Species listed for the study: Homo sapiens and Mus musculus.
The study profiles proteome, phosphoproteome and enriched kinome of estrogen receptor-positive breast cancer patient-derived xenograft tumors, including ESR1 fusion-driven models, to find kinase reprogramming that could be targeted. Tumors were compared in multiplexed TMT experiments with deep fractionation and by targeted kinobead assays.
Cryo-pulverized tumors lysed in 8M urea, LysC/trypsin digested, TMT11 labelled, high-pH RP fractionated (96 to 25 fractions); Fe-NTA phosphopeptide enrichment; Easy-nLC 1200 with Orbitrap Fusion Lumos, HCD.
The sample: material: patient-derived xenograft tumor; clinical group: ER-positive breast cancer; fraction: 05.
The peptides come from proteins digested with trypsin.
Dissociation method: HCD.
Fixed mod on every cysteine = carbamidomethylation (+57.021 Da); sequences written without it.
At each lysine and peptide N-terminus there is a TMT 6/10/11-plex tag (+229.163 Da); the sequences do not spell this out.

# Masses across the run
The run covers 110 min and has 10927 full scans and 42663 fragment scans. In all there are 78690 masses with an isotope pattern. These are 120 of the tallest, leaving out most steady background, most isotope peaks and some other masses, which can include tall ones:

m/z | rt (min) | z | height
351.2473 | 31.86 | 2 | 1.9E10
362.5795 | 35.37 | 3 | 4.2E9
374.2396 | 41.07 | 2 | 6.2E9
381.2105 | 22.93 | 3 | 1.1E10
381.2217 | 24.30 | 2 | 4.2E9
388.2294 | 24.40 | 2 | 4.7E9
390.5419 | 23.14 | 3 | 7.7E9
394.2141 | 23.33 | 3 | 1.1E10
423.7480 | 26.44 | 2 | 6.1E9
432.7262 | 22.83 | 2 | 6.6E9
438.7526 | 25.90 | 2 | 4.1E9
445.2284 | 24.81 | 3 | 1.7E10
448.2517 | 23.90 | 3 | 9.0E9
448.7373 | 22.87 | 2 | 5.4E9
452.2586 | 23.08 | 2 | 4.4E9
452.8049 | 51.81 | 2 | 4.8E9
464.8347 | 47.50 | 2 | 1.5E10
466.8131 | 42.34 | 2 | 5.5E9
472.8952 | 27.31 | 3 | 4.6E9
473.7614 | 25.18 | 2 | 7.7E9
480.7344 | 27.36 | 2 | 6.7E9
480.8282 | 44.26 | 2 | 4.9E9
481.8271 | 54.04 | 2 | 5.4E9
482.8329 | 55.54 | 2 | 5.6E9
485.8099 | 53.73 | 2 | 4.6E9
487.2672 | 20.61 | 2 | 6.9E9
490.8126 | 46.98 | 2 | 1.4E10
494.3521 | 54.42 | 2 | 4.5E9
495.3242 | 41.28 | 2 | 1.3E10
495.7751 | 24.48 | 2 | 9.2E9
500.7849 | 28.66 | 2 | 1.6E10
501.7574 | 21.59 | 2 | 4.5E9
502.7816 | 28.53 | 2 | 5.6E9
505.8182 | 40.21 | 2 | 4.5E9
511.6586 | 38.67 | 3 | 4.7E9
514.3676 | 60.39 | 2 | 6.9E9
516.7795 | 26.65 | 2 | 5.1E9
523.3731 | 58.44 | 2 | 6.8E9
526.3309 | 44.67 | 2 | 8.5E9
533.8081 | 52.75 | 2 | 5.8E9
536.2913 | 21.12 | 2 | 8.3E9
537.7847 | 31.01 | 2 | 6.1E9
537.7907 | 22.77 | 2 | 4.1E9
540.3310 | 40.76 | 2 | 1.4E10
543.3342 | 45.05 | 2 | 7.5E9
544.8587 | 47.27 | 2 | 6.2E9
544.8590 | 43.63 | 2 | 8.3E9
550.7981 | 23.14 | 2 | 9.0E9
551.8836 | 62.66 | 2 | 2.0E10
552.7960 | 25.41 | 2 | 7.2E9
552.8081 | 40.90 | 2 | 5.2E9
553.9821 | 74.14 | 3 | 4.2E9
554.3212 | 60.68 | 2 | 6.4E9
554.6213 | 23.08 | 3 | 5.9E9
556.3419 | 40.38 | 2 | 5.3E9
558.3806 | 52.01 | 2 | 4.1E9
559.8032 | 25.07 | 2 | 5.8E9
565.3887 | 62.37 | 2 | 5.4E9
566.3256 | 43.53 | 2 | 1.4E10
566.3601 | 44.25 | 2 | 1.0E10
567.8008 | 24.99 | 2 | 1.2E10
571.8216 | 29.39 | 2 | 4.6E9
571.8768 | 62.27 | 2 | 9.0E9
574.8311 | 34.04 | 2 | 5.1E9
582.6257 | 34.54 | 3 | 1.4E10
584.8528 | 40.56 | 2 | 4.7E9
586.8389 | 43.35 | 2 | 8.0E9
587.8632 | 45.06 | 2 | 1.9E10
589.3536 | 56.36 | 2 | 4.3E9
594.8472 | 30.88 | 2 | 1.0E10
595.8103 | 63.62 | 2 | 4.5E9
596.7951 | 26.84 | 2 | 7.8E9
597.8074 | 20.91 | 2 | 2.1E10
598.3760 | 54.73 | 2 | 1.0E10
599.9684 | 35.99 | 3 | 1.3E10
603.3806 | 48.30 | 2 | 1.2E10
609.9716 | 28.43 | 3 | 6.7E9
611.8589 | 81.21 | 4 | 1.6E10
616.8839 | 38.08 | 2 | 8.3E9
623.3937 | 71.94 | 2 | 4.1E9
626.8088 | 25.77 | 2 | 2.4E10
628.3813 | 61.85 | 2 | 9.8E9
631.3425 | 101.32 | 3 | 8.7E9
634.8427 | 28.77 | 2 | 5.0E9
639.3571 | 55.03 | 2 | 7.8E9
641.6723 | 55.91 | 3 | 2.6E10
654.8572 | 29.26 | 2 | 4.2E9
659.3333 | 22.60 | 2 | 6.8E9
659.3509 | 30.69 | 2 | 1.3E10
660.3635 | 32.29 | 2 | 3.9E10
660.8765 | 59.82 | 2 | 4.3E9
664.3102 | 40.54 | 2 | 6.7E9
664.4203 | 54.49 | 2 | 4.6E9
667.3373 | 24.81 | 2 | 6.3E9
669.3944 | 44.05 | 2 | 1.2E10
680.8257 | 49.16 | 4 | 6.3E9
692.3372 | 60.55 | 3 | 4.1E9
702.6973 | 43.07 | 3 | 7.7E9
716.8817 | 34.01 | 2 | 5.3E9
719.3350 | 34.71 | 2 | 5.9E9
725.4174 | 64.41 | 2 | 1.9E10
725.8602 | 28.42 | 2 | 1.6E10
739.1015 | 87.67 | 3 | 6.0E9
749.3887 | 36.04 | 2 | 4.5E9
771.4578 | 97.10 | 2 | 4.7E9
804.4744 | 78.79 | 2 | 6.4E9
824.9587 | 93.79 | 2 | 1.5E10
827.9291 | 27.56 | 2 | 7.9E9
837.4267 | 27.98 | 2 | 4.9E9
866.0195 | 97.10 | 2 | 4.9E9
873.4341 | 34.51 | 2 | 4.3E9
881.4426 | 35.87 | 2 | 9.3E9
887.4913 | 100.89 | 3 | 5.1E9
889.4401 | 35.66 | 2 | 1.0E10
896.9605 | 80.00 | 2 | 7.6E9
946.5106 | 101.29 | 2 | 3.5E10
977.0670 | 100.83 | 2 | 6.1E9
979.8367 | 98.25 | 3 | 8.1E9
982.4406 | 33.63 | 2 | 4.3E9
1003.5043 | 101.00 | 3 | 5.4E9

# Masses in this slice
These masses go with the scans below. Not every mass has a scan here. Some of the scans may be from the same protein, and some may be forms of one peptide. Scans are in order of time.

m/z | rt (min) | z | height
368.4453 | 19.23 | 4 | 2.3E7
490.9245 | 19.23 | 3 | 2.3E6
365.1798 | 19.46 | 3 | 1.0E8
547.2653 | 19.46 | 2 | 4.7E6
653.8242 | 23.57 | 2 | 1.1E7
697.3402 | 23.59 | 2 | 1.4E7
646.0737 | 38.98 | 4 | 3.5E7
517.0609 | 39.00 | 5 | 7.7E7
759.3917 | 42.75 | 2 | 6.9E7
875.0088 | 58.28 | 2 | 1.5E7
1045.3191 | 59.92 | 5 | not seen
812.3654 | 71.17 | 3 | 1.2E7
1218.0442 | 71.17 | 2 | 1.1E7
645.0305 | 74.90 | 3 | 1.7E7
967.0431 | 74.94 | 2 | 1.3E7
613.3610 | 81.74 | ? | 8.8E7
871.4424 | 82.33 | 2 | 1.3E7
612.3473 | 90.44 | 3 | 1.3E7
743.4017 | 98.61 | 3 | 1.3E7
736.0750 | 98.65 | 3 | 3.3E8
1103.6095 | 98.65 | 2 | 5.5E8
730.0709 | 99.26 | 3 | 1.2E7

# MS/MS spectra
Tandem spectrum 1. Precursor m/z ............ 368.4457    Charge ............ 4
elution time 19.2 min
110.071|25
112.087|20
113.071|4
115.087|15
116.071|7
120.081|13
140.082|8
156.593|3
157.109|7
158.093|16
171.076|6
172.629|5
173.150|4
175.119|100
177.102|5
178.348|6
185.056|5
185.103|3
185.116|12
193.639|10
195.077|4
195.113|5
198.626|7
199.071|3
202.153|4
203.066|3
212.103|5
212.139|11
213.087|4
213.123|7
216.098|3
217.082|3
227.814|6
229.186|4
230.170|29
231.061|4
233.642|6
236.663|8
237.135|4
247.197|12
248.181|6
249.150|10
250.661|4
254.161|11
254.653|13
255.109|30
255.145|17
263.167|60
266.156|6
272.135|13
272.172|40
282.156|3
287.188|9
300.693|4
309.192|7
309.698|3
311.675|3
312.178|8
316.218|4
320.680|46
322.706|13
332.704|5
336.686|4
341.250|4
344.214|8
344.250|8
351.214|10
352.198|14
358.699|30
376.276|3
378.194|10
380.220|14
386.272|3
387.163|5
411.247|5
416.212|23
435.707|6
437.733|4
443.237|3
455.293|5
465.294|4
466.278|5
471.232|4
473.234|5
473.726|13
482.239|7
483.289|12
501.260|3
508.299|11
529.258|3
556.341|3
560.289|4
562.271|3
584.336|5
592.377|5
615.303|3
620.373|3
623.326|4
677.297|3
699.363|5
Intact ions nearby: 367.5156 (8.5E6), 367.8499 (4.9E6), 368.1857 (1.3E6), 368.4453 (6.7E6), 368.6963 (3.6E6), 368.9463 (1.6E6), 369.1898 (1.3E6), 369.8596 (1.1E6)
Rank 1: RNTDDDRPPR [high, 99%]
Ions assigned: 175.119 y1 | 272.172 y2 | 185.116 y3++ | 263.167 y4++ | 320.680 y5++ | 378.194 y6++ | 435.707 y7++ | 386.272 b1 | 193.639 b1++ | 250.661 b2++ | 358.699 b4++ | 416.212 b5++ | 473.726 b6++ | 157.109 y1-H2O | 158.093 y1-NH3 | 254.161 y2-H2O | 255.145 y2-NH3 | 351.214 y3-H2O | 352.198 y3-NH3 | 508.299 y4-NH3 | 254.653 y4-NH3++ | 623.326 y5-NH3 | 311.675 y5-H2O++ | 483.289 b2-NH3 | 584.336 b3-NH3 | 699.363 b4-NH3 | 195.113 int. PP | 199.071 int. TD-H2O | 203.066 int. DD-CO | 216.098 int. NT | 217.082 int. TD | 231.061 int. DD | 272.135 int. DR | 387.163 int. DDR | 112.087 R-NH3 immonium | 230.170 whole tag

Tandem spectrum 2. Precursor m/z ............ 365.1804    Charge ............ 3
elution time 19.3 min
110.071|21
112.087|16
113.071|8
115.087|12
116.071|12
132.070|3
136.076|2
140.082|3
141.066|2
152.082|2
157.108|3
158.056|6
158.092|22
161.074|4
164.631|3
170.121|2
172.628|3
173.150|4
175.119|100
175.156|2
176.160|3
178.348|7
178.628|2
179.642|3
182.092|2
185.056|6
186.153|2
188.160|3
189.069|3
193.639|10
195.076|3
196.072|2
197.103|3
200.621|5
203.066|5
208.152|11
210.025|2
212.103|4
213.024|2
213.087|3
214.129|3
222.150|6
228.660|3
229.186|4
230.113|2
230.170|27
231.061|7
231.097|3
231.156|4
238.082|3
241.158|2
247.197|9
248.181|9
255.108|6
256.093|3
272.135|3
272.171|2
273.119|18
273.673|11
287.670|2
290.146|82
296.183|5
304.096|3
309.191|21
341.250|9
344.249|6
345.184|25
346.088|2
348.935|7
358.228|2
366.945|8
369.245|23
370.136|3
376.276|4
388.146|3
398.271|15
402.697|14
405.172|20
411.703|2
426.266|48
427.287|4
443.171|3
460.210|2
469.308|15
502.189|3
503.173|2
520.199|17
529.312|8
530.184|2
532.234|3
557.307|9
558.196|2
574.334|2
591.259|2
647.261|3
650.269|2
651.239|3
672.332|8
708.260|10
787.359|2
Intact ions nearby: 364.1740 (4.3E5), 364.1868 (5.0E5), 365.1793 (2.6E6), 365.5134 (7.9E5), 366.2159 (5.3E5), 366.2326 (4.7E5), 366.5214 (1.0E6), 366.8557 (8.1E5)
Rank 1: RGMDDDR [high, 99%]
Ions assigned: 175.119 y1 | 290.146 y2 | 405.172 y3 | 520.199 y4 | 651.239 y5 | 708.260 y6 | 193.639 b1++ | 222.150 b2++ | 574.334 b3 | 287.670 b3++ | 345.184 b4++ | 402.697 b5++ | 460.210 b6++ | 157.108 y1-H2O | 158.092 y1-NH3 | 272.135 y2-H2O | 273.119 y2-NH3 | 388.146 y3-NH3 | 502.189 y4-H2O | 503.173 y4-NH3 | 426.266 b2-NH3 | 557.307 b3-NH3 | 672.332 b4-NH3 | 787.359 b5-NH3 | 161.074 int. GM-CO | 189.069 int. GM | 203.066 int. DD-CO | 231.061 int. DD | 304.096 int. GMD | 346.088 int. DDD | 112.087 R-NH3 immonium | 230.170 whole tag

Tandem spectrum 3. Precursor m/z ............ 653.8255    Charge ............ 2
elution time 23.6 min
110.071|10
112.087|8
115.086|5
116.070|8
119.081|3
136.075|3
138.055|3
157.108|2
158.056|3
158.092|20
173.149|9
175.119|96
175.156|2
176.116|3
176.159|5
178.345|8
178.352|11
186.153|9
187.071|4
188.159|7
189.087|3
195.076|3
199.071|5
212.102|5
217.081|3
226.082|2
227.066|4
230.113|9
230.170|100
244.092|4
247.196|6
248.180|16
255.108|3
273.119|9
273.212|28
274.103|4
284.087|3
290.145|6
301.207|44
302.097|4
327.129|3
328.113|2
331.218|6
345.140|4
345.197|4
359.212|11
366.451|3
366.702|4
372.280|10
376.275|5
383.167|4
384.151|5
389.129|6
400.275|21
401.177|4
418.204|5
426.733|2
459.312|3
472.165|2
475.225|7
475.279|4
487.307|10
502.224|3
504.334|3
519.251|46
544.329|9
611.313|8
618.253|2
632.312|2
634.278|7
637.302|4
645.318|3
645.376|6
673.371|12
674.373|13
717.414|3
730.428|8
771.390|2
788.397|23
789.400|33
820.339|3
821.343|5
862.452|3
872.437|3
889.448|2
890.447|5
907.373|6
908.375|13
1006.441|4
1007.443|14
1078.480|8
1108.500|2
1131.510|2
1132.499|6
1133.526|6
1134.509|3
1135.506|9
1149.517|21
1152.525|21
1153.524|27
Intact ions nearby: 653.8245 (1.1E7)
Rank 1: AVSGEDTQDR [high, 99%]
Ions assigned: 175.119 y1 | 290.145 y2 | 418.204 y3 | 519.251 y4 | 634.278 y5 | 820.339 y7 | 907.373 y8 | 1006.441 y9 | 301.207 b1 | 400.275 b2 | 487.307 b3 | 544.329 b4 | 673.371 b5 | 788.397 b6 | 889.448 b7 | 157.108 y1-H2O | 158.092 y1-NH3 | 273.119 y2-NH3 | 401.177 y3-NH3 | 502.224 y4-NH3 | 273.212 a1 | 372.280 a2 | 459.312 a3 | 645.376 a5 | 274.103 int. SGE | 284.087 int. GED-H2O | 302.097 int. GED | 327.129 int. DTQ-H2O | 345.140 int. DTQ | 389.129 int. SGED | 112.087 R-NH3 immonium | 230.170 whole tag

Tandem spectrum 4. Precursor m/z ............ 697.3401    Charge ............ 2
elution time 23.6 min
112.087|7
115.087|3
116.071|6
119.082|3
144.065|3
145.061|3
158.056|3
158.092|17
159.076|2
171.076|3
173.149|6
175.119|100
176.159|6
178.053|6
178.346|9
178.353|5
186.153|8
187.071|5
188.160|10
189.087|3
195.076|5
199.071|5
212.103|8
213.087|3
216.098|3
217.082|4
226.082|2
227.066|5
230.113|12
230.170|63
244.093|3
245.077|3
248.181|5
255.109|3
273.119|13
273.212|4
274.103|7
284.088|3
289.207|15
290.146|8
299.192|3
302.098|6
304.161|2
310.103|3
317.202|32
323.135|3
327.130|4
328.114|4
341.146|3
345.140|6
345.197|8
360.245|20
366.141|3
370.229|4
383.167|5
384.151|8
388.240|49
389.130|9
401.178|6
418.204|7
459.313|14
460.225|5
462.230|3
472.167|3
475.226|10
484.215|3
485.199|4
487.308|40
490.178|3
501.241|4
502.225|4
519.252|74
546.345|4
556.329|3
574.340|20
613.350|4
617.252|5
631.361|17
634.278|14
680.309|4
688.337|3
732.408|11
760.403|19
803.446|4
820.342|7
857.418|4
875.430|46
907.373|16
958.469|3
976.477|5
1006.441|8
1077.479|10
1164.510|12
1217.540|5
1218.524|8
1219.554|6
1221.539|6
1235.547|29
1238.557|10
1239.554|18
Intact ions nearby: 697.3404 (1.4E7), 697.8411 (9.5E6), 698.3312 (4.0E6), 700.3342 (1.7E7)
Compared with scan 3, this peptide measures about 87.03 Da heavier. The two peak together, so the shorter may have broken off the longer in the ion source. Shared peaks include that scan's y1, y2, y3, y4, y5, y7, y8 and y9. Moved by the same mass: that scan's b1 to 388.240 (b2 here), b2 to 487.308 (b3 here), b3 to 574.340 (b4 here), b4 to 631.361 (b5 here), b5 to 760.403 (b6 here).
Rank 1: SAVSGEDTQDR [high, 99%]
Ions assigned: 175.119 y1 | 290.146 y2 | 418.204 y3 | 519.252 y4 | 634.278 y5 | 820.342 y7 | 907.373 y8 | 1006.441 y9 | 1077.479 y10 | 317.202 b1 | 388.240 b2 | 487.308 b3 | 574.340 b4 | 631.361 b5 | 760.403 b6 | 875.430 b7 | 976.477 b8 | 1219.554 b10 | 158.092 y1-NH3 | 273.119 y2-NH3 | 401.178 y3-NH3 | 501.241 y4-H2O | 502.225 y4-NH3 | 617.252 y5-NH3 | 370.229 b2-H2O | 556.329 b4-H2O | 613.350 b5-H2O | 857.418 b7-H2O | 958.469 b8-H2O | 289.207 a1 | 360.245 a2 | 459.313 a3 | 546.345 a4 | 732.408 a6 | 688.337 precursor-H2O++ | 145.061 int. SG | 159.076 int. GE-CO | 187.071 int. GE | 189.087 int. DT-CO | 199.071 int. DT-H2O | 212.103 int. TQ-H2O | 216.098 int. QD-CO | 217.082 int. DT | 227.066 int. ED-H2O | 230.113 int. TQ | 244.093 int. QD | 245.077 int. ED | 274.103 int. SGE | 284.088 int. GED-H2O | 302.098 int. GED | 327.130 int. DTQ-H2O | 345.140 int. DTQ | 389.130 int. SGED | 112.087 R-NH3 immonium | 230.170 whole tag

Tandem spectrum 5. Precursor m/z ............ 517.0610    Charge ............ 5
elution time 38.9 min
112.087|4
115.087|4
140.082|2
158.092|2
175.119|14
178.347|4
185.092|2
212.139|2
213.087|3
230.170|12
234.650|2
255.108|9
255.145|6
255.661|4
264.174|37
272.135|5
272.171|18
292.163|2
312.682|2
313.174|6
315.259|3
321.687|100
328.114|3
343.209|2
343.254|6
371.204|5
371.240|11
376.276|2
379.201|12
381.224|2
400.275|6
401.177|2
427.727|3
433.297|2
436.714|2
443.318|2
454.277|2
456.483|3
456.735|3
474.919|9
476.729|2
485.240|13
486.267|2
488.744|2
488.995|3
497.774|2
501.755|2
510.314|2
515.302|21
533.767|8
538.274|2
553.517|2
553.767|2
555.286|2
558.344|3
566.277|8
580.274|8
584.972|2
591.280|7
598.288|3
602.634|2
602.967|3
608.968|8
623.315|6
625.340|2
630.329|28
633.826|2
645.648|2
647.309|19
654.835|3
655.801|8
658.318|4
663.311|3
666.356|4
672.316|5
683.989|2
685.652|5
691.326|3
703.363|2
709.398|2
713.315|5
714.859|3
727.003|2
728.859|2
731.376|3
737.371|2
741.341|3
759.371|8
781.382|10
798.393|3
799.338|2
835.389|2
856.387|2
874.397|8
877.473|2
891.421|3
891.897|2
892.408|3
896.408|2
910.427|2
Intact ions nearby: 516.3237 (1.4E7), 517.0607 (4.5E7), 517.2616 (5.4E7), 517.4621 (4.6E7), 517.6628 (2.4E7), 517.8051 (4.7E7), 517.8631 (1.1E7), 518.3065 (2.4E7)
Rank 1: LGDDEDREPSLRPDDDRVPR [high, 99%]
Ions assigned: 175.119 y1 | 272.171 y2 | 371.240 y3 | 264.174 y4++ | 321.687 y5++ | 379.201 y6++ | 436.714 y7++ | 485.240 y8++ | 474.919 y12+++ | 343.254 b1 | 400.275 b2 | 515.302 b3 | 630.329 b4 | 759.371 b5 | 874.397 b6 | 580.274 b8++ | 672.316 b10++ | 728.859 b11++ | 538.274 b12+++ | 608.968 b14+++ | 647.309 b15+++ | 685.652 b16+++ | 158.092 y1-NH3 | 255.145 y2-NH3 | 510.314 y4-NH3 | 255.661 y4-NH3++ | 625.340 y5-NH3 | 312.682 y5-H2O++ | 313.174 y5-NH3++ | 476.729 y8-NH3++ | 654.835 y11-NH3++ | 703.363 y12-NH3++ | 856.387 b6-H2O | 663.311 b10-H2O++ | 798.393 b12-NH3++ | 315.259 a1 | 731.376 a5 | 185.092 int. PS | 213.087 int. PD | 272.135 int. DR | 328.114 int. PDD | 371.204 int. DRV | 401.177 int. EDR | 454.277 int. PSLR | 666.356 int. PSLRPD | 112.087 R-NH3 immonium | 230.170 whole tag

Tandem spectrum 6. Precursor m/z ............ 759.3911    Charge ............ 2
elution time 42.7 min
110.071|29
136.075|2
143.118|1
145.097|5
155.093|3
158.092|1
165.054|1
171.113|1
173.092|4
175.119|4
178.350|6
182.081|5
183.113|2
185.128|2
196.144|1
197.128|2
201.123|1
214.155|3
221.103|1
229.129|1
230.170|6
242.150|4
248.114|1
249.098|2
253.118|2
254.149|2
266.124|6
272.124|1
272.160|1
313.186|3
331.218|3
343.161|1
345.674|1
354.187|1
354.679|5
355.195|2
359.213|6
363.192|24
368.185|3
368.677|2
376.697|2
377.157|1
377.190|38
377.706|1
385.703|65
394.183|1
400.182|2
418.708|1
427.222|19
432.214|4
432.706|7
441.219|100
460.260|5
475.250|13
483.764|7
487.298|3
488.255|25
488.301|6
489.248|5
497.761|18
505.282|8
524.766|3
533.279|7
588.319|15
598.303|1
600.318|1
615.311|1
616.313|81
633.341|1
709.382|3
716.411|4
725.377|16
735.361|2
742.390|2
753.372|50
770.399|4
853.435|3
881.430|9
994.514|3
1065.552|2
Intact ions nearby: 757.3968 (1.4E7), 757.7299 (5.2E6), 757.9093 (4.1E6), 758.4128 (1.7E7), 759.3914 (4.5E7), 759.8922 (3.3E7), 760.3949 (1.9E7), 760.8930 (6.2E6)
Rank 1: EEQHQLAVTAY [high, 99%]
Ions assigned: 182.081 y1 | 253.118 y2 | 359.213 b1 | 488.255 b2 | 616.313 b3 | 753.372 b4 | 881.430 b5 | 441.219 b5++ | 994.514 b6 | 497.761 b6++ | 1065.552 b7 | 533.279 b7++ | 633.341 b9++ | 598.303 b3-H2O | 735.361 b4-H2O | 432.214 b5-H2O++ | 432.706 b5-NH3++ | 489.248 b6-NH3++ | 524.766 b7-NH3++ | 331.218 a1 | 460.260 a2 | 588.319 a3 | 725.377 a4 | 853.435 a5 | 143.118 int. AV-CO | 145.097 int. TA-CO | 171.113 int. AV | 173.092 int. TA | 183.113 int. VT-H2O | 185.128 int. LA | 201.123 int. VT | 214.155 int. QL-CO | 242.150 int. QL | 254.149 int. AVT-H2O | 266.124 int. QH | 272.160 int. AVT | 313.186 int. QLA | 394.183 int. QHQ | 110.071 H immonium | 136.075 Y immonium | 230.170 whole tag

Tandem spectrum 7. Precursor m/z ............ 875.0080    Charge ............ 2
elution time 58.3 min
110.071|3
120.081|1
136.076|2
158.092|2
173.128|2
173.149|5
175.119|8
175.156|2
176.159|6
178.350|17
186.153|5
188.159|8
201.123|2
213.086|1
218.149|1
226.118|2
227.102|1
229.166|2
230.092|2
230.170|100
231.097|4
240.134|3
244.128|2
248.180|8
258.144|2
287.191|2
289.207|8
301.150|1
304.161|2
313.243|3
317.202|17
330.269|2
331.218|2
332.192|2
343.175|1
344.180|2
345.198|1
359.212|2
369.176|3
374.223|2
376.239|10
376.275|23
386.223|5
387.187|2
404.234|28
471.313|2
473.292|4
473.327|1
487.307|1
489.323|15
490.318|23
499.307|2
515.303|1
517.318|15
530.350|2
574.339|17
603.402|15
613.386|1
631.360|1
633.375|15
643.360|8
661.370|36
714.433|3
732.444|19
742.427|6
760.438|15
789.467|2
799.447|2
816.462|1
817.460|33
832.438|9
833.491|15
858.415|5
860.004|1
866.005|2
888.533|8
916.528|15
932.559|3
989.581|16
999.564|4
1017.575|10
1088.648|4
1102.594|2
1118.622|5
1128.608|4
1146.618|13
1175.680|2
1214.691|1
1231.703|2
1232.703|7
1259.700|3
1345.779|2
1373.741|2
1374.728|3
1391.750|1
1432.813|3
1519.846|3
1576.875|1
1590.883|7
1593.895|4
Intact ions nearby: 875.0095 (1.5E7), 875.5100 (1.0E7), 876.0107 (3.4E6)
Rank 1: SSLGSVGVTEINK [high, 99%]
Ions assigned: 376.275 y1 | 490.318 y2 | 603.402 y3 | 732.444 y4 | 833.491 y5 | 932.559 y6 | 989.581 y7 | 1088.648 y8 | 1175.680 y9 | 1232.703 y10 | 1345.779 y11 | 1432.813 y12 | 317.202 b1 | 404.234 b2 | 517.318 b3 | 574.339 b4 | 661.370 b5 | 760.438 b6 | 817.460 b7 | 916.528 b8 | 1017.575 b9 | 1146.618 b10 | 1259.700 b11 | 1373.741 b12 | 473.292 y2-NH3 | 714.433 y4-H2O | 816.462 y5-NH3 | 1214.691 y10-H2O | 386.223 b2-H2O | 499.307 b3-H2O | 643.360 b5-H2O | 742.427 b6-H2O | 799.447 b7-H2O | 999.564 b9-H2O | 1128.608 b10-H2O | 289.207 a1 | 376.239 a2 | 489.323 a3 | 633.375 a5 | 789.467 a7 | 888.533 a8 | 1118.622 a10 | 1231.703 a11 | 866.005 precursor-H2O++ | 173.128 int. SL-CO | 201.123 int. SL | 213.086 int. TE-H2O | 226.118 int. GSV-H2O | 231.097 int. TE | 240.134 int. SLG-H2O | 244.128 int. GSV | 258.144 int. SLG | 301.150 int. GSVG | 344.180 int. TEI | 387.187 int. GVTE | 230.170 whole tag

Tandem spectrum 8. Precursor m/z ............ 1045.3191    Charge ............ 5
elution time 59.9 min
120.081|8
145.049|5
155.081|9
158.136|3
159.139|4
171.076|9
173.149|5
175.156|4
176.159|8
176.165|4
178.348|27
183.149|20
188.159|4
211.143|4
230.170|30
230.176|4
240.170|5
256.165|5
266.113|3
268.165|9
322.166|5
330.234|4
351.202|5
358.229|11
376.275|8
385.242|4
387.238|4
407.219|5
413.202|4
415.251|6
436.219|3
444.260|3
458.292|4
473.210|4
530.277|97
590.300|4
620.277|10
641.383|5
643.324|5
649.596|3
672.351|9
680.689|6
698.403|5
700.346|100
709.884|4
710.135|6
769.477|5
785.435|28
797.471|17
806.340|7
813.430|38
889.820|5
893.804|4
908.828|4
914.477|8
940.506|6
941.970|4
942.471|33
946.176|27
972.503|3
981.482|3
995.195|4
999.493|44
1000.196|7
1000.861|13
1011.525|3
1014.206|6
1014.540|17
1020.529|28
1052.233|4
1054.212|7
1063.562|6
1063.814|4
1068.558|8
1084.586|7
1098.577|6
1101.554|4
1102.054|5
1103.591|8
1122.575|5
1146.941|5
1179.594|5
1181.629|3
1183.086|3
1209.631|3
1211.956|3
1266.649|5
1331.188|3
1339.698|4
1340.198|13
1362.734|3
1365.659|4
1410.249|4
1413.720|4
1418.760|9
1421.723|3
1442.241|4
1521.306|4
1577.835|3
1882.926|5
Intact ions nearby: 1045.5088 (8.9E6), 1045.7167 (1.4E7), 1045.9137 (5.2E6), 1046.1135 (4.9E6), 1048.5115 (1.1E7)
Rank 1: unknown

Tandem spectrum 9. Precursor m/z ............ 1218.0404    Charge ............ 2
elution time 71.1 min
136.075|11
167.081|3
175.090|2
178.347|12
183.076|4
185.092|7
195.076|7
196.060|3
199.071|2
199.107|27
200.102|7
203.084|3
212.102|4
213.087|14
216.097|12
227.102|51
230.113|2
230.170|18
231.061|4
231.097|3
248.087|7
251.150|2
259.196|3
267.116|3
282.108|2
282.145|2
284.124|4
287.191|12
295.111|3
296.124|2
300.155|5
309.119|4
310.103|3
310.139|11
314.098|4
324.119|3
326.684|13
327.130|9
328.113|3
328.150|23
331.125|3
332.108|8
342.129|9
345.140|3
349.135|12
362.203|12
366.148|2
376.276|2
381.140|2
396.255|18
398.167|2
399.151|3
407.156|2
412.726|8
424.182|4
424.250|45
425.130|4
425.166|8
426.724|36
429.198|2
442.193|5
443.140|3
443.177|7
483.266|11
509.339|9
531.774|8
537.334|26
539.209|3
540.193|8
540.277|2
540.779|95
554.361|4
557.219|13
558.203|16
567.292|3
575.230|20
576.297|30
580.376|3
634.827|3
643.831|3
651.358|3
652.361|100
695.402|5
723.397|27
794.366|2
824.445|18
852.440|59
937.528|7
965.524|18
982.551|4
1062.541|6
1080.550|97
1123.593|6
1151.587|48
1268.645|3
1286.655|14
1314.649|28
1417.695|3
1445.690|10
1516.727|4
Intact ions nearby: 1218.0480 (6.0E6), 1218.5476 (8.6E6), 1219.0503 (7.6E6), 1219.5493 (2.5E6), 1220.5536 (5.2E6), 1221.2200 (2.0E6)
Rank 1: GHLDAELDAYMAQTDPETND [high, 99%]
Ions assigned: 248.087 y2 | 349.135 y3 | 575.230 y5 | 287.191 b1 | 424.250 b2 | 537.334 b3 | 652.361 b4 | 723.397 b5 | 852.440 b6 | 965.524 b7 | 1080.550 b8 | 1151.587 b9 | 1314.649 b10 | 1445.690 b11 | 1516.727 b12 | 231.061 y2-NH3 | 331.125 y3-H2O | 332.108 y3-NH3 | 557.219 y5-H2O | 558.203 y5-NH3 | 1062.541 b8-H2O | 259.196 a1 | 396.255 a2 | 509.339 a3 | 695.402 a5 | 824.445 a6 | 937.528 a7 | 1123.593 a9 | 1286.655 a10 | 1417.695 a11 | 175.090 int. MA-CO | 185.092 int. DP-CO | 199.107 int. PE-CO | 200.102 int. AQ | 203.084 int. MA | 212.102 int. QT-H2O | 213.087 int. DP | 216.097 int. TN | 227.102 int. PE | 230.113 int. QT | 231.097 int. ET | 251.150 int. HL | 267.116 int. YM-CO | 295.111 int. YM | 300.155 int. LDA | 310.139 int. PET-H2O | 324.119 int. DPE-H2O | 327.130 int. QTD-H2O | 328.150 int. PET | 342.129 int. DPE | 345.140 int. QTD | 366.148 int. AYM | 429.198 int. LDAE | 442.193 int. QTDP | 443.177 int. TDPE | 136.075 Y immonium | 230.170 whole tag

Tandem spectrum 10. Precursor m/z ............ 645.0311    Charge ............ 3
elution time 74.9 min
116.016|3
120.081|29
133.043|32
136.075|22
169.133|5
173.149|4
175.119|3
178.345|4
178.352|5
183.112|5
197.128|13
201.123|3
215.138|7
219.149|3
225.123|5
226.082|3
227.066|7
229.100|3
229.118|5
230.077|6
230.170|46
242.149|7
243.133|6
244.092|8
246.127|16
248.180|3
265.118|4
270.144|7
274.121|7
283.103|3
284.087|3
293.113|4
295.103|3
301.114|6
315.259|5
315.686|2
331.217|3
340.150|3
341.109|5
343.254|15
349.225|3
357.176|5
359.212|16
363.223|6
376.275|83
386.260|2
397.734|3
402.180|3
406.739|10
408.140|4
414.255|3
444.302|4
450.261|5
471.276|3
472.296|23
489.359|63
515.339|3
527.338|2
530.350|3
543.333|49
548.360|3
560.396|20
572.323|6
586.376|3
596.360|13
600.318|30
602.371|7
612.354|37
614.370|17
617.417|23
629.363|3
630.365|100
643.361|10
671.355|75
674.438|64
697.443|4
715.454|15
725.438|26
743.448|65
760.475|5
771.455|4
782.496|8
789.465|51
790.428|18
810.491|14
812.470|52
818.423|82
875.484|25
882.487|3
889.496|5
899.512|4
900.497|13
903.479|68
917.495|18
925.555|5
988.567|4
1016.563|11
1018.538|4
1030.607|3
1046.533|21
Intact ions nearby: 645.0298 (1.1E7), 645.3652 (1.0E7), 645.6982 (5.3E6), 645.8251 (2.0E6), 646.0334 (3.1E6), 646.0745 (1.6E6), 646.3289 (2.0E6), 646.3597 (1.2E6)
Rank 1: ELASLCLQDGGALK [high, 99%]
Ions assigned: 376.275 y1 | 489.359 y2 | 560.396 y3 | 617.417 y4 | 674.438 y5 | 789.465 y6 | 1030.607 y8 | 359.212 b1 | 472.296 b2 | 543.333 b3 | 630.365 b4 | 743.448 b5 | 903.479 b6 | 1016.563 b7 | 771.455 y6-H2O | 899.512 y7-H2O | 900.497 y7-NH3 | 450.261 y7-H2O++ | 643.361 y10-H2O++ | 612.354 b4-H2O | 725.438 b5-H2O | 331.217 a1 | 444.302 a2 | 515.339 a3 | 602.371 a4 | 715.454 a5 | 875.484 a6 | 988.567 a7 | 183.112 int. SL-H2O | 201.123 int. SL | 230.077 int. DGG | 242.149 int. LQ | 244.092 int. QD | 246.127 int. LC-CO | 274.121 int. LC | 301.114 int. QDG | 357.176 int. LQD | 402.180 int. CLQ | 133.043 C(cam) immonium | 230.170 whole tag

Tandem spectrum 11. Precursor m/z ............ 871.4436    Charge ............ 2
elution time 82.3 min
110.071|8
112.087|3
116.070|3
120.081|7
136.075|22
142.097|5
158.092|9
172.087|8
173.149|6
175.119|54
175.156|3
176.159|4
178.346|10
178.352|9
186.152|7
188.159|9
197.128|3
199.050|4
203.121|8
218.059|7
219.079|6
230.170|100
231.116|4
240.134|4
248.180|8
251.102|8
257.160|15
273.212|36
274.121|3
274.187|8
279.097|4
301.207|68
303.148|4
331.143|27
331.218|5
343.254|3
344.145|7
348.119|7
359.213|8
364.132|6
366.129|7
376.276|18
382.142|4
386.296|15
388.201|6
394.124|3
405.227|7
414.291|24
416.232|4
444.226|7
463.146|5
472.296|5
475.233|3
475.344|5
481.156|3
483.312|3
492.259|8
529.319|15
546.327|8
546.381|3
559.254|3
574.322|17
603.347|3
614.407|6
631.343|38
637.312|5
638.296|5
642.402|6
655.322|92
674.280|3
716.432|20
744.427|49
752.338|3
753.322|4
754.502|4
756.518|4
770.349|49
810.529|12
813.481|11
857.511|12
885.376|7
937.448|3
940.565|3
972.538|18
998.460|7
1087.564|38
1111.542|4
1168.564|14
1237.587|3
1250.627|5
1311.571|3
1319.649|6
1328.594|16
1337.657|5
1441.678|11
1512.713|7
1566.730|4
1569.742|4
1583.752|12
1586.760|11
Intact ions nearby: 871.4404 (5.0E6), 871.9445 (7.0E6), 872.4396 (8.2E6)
Rank 1: AICGLIDDYSMVR [high, 99%]
Ions assigned: 175.119 y1 | 274.187 y2 | 405.227 y3 | 492.259 y4 | 655.322 y5 | 770.349 y6 | 885.376 y7 | 998.460 y8 | 1111.542 y9 | 1168.564 y10 | 1328.594 y11 | 1441.678 y12 | 301.207 b1 | 414.291 b2 | 574.322 b3 | 631.343 b4 | 744.427 b5 | 857.511 b6 | 972.538 b7 | 1087.564 b8 | 1250.627 b9 | 1337.657 b10 | 158.092 y1-NH3 | 257.160 y2-NH3 | 388.201 y3-NH3 | 475.233 y4-NH3 | 637.312 y5-H2O | 638.296 y5-NH3 | 752.338 y6-H2O | 753.322 y6-NH3 | 1311.571 y11-NH3 | 1319.649 b10-H2O | 273.212 a1 | 386.296 a2 | 546.327 a3 | 603.347 a4 | 716.432 a5 | 203.121 int. MV-CO | 218.059 int. CG | 219.079 int. SM | 231.116 int. MV | 251.102 int. YS | 274.121 int. IC | 279.097 int. DY | 331.143 int. ICG | 344.145 int. IDD | 348.119 int. DYS-H2O | 364.132 int. YSM-H2O | 366.129 int. DYS | 382.142 int. YSM | 394.124 int. DDY | 444.226 int. ICGL | 481.156 int. DDYS | 112.087 R-NH3 immonium | 136.075 Y immonium | 230.170 whole tag

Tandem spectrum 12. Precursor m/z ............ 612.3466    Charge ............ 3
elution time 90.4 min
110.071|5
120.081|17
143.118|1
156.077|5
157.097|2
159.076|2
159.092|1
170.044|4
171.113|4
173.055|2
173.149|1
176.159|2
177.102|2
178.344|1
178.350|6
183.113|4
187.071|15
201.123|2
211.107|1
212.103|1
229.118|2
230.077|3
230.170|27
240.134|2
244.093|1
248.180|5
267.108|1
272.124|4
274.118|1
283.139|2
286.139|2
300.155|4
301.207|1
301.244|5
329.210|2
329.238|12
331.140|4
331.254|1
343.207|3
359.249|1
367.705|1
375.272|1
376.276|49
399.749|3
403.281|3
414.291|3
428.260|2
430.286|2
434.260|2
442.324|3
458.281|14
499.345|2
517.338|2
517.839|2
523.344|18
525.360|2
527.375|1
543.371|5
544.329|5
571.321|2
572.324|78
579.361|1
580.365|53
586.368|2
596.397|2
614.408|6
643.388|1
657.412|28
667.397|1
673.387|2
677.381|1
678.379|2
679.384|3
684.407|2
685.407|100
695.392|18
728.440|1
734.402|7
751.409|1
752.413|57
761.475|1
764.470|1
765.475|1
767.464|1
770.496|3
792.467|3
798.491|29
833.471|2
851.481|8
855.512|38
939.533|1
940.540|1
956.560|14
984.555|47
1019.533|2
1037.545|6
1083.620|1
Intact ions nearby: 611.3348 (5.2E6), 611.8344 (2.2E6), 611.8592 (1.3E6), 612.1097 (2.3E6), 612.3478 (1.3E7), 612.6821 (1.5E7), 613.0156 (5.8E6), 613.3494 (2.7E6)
Rank 1: VENILGEVGDGFK [high, 99%]
Ions assigned: 376.276 y1 | 523.344 y2 | 580.365 y3 | 695.392 y4 | 752.413 y5 | 851.481 y6 | 1037.545 y8 | 329.238 b1 | 458.281 b2 | 572.324 b3 | 685.407 b4 | 798.491 b5 | 855.512 b6 | 984.555 b7 | 1083.620 b8 | 359.249 y1-NH3 | 677.381 y4-H2O | 734.402 y5-H2O | 367.705 y5-H2O++ | 833.471 y6-H2O | 1019.533 y8-H2O | 667.397 b4-H2O | 301.244 a1 | 430.286 a2 | 544.329 a3 | 657.412 a4 | 770.496 a5 | 956.560 a7 | 143.118 int. LG-CO | 157.097 int. VG | 159.076 int. GE-CO | 171.113 int. LG | 173.055 int. GD | 187.071 int. GE | 201.123 int. EV-CO | 211.107 int. EV-H2O | 229.118 int. EV | 230.077 int. GDG | 244.093 int. EN | 272.124 int. VGD | 286.139 int. GEV | 300.155 int. LGE | 120.081 F immonium | 230.170 whole tag

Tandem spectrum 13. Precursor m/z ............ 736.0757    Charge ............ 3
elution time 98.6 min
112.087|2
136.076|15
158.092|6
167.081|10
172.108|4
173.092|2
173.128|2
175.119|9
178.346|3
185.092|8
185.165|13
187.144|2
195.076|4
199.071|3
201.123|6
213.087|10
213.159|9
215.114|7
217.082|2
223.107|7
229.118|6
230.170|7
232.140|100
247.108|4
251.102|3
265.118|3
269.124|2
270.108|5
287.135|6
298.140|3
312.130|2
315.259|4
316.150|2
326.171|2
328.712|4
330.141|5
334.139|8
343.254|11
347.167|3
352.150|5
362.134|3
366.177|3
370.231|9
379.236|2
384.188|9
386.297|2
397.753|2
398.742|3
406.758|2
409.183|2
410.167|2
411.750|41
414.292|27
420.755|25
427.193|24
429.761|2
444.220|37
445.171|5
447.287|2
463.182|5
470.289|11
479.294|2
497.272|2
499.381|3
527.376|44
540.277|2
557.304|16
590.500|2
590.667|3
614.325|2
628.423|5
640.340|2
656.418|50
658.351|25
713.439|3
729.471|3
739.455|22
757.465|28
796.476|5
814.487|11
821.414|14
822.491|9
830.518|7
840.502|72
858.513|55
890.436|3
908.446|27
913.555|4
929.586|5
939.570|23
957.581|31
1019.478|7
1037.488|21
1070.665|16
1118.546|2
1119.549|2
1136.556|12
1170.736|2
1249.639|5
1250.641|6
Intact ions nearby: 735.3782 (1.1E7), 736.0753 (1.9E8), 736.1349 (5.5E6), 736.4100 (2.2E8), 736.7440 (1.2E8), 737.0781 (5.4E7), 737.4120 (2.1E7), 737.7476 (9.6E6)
Rank 1: LALETTVLVESYTLPDGR [high, 99%]
Ions assigned: 175.119 y1 | 232.140 y2 | 347.167 y3 | 444.220 y4 | 557.304 y5 | 658.351 y6 | 821.414 y7 | 908.446 y8 | 1037.488 y9 | 1136.556 y10 | 1249.639 y11 | 343.254 b1 | 414.292 b2 | 527.376 b3 | 656.418 b4 | 757.465 b5 | 858.513 b6 | 957.581 b7 | 1070.665 b8 | 158.092 y1-NH3 | 215.114 y2-NH3 | 330.141 y3-NH3 | 427.193 y4-NH3 | 540.277 y5-NH3 | 640.340 y6-H2O | 890.436 y8-H2O | 1019.478 y9-H2O | 1118.546 y10-H2O | 739.455 b5-H2O | 840.502 b6-H2O | 939.570 b7-H2O | 315.259 a1 | 386.297 a2 | 499.381 a3 | 628.423 a4 | 729.471 a5 | 830.518 a6 | 929.586 a7 | 173.128 int. TV-CO | 185.092 int. PD-CO | 185.165 int. VL-CO | 199.071 int. ES-H2O | 201.123 int. TV | 213.087 int. PD | 213.159 int. VL | 217.082 int. ES | 223.107 int. SY-CO | 229.118 int. VE | 247.108 int. YT-H2O | 251.102 int. SY | 265.118 int. YT | 270.108 int. PDG | 298.140 int. VES-H2O | 316.150 int. VES | 326.171 int. LPD | 334.139 int. SYT-H2O | 352.150 int. SYT | 112.087 R-NH3 immonium | 136.076 Y immonium | 230.170 whole tag | 1119.549 y10-H2O isotope | 1250.641 y11 isotope

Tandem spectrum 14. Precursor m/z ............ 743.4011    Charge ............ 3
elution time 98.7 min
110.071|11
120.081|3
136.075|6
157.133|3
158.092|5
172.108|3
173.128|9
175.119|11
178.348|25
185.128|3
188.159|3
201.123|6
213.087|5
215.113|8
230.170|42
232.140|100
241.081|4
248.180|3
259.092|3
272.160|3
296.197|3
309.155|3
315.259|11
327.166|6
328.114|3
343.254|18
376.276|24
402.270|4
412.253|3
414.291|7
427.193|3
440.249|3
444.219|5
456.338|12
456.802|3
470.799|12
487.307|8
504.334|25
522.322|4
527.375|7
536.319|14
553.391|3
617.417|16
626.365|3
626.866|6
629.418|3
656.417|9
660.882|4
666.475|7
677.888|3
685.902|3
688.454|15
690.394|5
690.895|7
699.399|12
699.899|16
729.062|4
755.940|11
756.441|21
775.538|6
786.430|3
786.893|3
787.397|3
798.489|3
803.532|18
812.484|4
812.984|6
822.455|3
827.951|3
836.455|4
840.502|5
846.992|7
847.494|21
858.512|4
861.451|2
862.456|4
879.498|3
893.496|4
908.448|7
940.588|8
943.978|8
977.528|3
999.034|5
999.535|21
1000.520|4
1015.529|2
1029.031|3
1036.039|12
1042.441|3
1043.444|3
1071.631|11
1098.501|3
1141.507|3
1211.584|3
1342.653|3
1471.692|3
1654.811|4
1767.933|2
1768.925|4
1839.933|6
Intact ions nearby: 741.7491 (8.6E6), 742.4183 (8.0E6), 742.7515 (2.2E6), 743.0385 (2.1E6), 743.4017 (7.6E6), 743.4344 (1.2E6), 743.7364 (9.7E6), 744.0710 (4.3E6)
Against scan 13, the neutral mass is about 21.98 Da heavier. Shared peaks include scan 13's b2, b3, b4, b6, y1, y2, y4 and y8.
Rank 1: LALETTVLVESYTLPDGR + a sodium ion in place of a proton (+21.982 Da) (site open) [fairly high, 90%]
Ions assigned: 175.119 y1 | 232.140 y2 | 444.219 y4 | 908.448 y8 | 786.893 y14++ | 343.254 b1 | 414.291 b2 | 527.375 b3 | 656.417 b4 | 858.512 b6 | 158.092 y1-NH3 | 215.113 y2-NH3 | 427.193 y4-NH3 | 1042.441 y9-NH3 | 1141.507 y10-NH3 | 840.502 b6-H2O | 315.259 a1 | 136.075 Y immonium | 230.170 whole tag | 787.397 y14++ isotope | 1043.444 y9-NH3 isotope

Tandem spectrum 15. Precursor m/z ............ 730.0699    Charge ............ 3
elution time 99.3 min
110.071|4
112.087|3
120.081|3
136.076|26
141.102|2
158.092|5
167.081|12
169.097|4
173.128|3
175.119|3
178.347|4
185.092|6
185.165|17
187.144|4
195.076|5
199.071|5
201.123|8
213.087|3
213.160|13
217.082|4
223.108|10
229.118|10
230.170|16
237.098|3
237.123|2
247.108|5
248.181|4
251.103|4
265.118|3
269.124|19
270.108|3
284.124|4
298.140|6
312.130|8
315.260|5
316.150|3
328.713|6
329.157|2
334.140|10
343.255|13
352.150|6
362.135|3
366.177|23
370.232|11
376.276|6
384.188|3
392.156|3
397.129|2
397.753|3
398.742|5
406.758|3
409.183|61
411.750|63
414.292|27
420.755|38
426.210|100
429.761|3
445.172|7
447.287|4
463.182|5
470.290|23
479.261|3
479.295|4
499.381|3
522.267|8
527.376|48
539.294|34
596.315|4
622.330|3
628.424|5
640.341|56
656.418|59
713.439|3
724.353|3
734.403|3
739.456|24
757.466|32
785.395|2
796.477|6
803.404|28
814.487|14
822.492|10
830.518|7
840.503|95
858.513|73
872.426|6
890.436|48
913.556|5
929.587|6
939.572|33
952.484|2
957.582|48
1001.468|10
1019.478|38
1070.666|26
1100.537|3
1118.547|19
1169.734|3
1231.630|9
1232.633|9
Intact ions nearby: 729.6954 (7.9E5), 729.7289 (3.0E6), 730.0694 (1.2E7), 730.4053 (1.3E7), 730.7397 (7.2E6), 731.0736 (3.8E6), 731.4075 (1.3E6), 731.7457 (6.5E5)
Relative to scan 13, this peptide measures about 18.02 Da lighter. Shared peaks include that scan's b2, b3, b4, b5, b6, b7, b8 and y1. Moved by the same mass: that scan's y3 to 329.157, y4 to 426.210, y5 to 539.294, y6 to 640.341, y7 to 803.404.
Rank 1: LALETTVLVESYTLPD(-18.01)GR [fairly high, 90%]
Ions assigned: 175.119 y1 | 329.157 y3 | 426.210 y4 | 539.294 y5 | 640.341 y6 | 803.404 y7 | 890.436 y8 | 1019.478 y9 | 1118.547 y10 | 1231.630 y11 | 343.255 b1 | 414.292 b2 | 527.376 b3 | 656.418 b4 | 757.466 b5 | 858.513 b6 | 957.582 b7 | 1070.666 b8 | 1169.734 b9 | 158.092 y1-NH3 | 312.130 y3-NH3 | 409.183 y4-NH3 | 522.267 y5-NH3 | 622.330 y6-H2O | 785.395 y7-H2O | 872.426 y8-H2O | 1001.468 y9-H2O | 1100.537 y10-H2O | 739.456 b5-H2O | 840.503 b6-H2O | 939.572 b7-H2O | 315.260 a1 | 499.381 a3 | 628.424 a4 | 830.518 a6 | 929.587 a7 | 167.081 int. PD(-18.01)-CO | 173.128 int. TV-CO | 185.165 int. VL-CO | 195.076 int. PD(-18.01) | 199.071 int. ES-H2O | 201.123 int. TV | 213.160 int. VL | 217.082 int. ES | 223.108 int. SY-CO | 229.118 int. VE | 237.123 int. YT-CO | 247.108 int. YT-H2O | 251.103 int. SY | 265.118 int. YT | 298.140 int. VES-H2O | 316.150 int. VES | 334.140 int. SYT-H2O | 352.150 int. SYT | 112.087 R-NH3 immonium | 136.076 Y immonium | 230.170 whole tag | 1232.633 y11 isotope

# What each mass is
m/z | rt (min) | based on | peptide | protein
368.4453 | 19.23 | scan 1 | RNTDDDRPPR | EIF3A
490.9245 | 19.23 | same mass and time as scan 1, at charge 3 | RNTDDDRPPR | EIF3A
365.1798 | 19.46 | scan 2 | RGMDDDR | EIF3A
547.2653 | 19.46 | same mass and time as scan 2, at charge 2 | RGMDDDR | EIF3A
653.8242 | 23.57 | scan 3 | AVSGEDTQDR | EIF3A
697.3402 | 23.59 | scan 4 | SAVSGEDTQDR | EIF3A
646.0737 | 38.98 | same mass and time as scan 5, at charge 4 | LGDDEDREPSLRPDDDRVPR | EIF3A
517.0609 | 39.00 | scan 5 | LGDDEDREPSLRPDDDRVPR | EIF3A
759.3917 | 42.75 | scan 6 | EEQHQLAVTAY | EIF3A
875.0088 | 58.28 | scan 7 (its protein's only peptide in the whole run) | SSLGSVGVTEINK | C1orf226 (rests on one peptide)
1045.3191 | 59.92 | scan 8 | unassigned | -
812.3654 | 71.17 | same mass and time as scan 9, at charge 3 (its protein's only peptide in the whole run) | GHLDAELDAYMAQTDPETND | CHTOP (rests on one peptide)
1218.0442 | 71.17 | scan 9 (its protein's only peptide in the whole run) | GHLDAELDAYMAQTDPETND | CHTOP (rests on one peptide)
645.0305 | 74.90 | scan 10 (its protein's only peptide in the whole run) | ELASLCLQDGGALK | GAL3ST2 (rests on one peptide)
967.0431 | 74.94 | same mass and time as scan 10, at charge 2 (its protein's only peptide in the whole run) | ELASLCLQDGGALK | GAL3ST2 (rests on one peptide)
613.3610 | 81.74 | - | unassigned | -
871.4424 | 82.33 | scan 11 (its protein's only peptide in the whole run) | AICGLIDDYSMVR | GPN3 (rests on one peptide)
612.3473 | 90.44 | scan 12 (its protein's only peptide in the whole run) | VENILGEVGDGFK | ACAD9 (rests on one peptide)
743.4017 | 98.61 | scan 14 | LALETTVLVESYTLPDGR plus a sodium ion in place of a proton (+21.982 Da), site not determined | ACTR2
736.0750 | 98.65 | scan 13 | LALETTVLVESYTLPDGR | ACTR2
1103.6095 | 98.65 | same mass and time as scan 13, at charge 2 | LALETTVLVESYTLPDGR | ACTR2
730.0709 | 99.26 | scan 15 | LALETTVLVESYTLPD(-18.01)GR | ACTR2

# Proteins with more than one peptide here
- Scans 1, 2, 3, 4, 5 and 6: 6 peptides of Eukaryotic translation initiation factor 3 subunit A (EIF3A, Q14152). These scans cover residues 130-140, 547-557, 940-966 and 990-999 of its 1382 residues.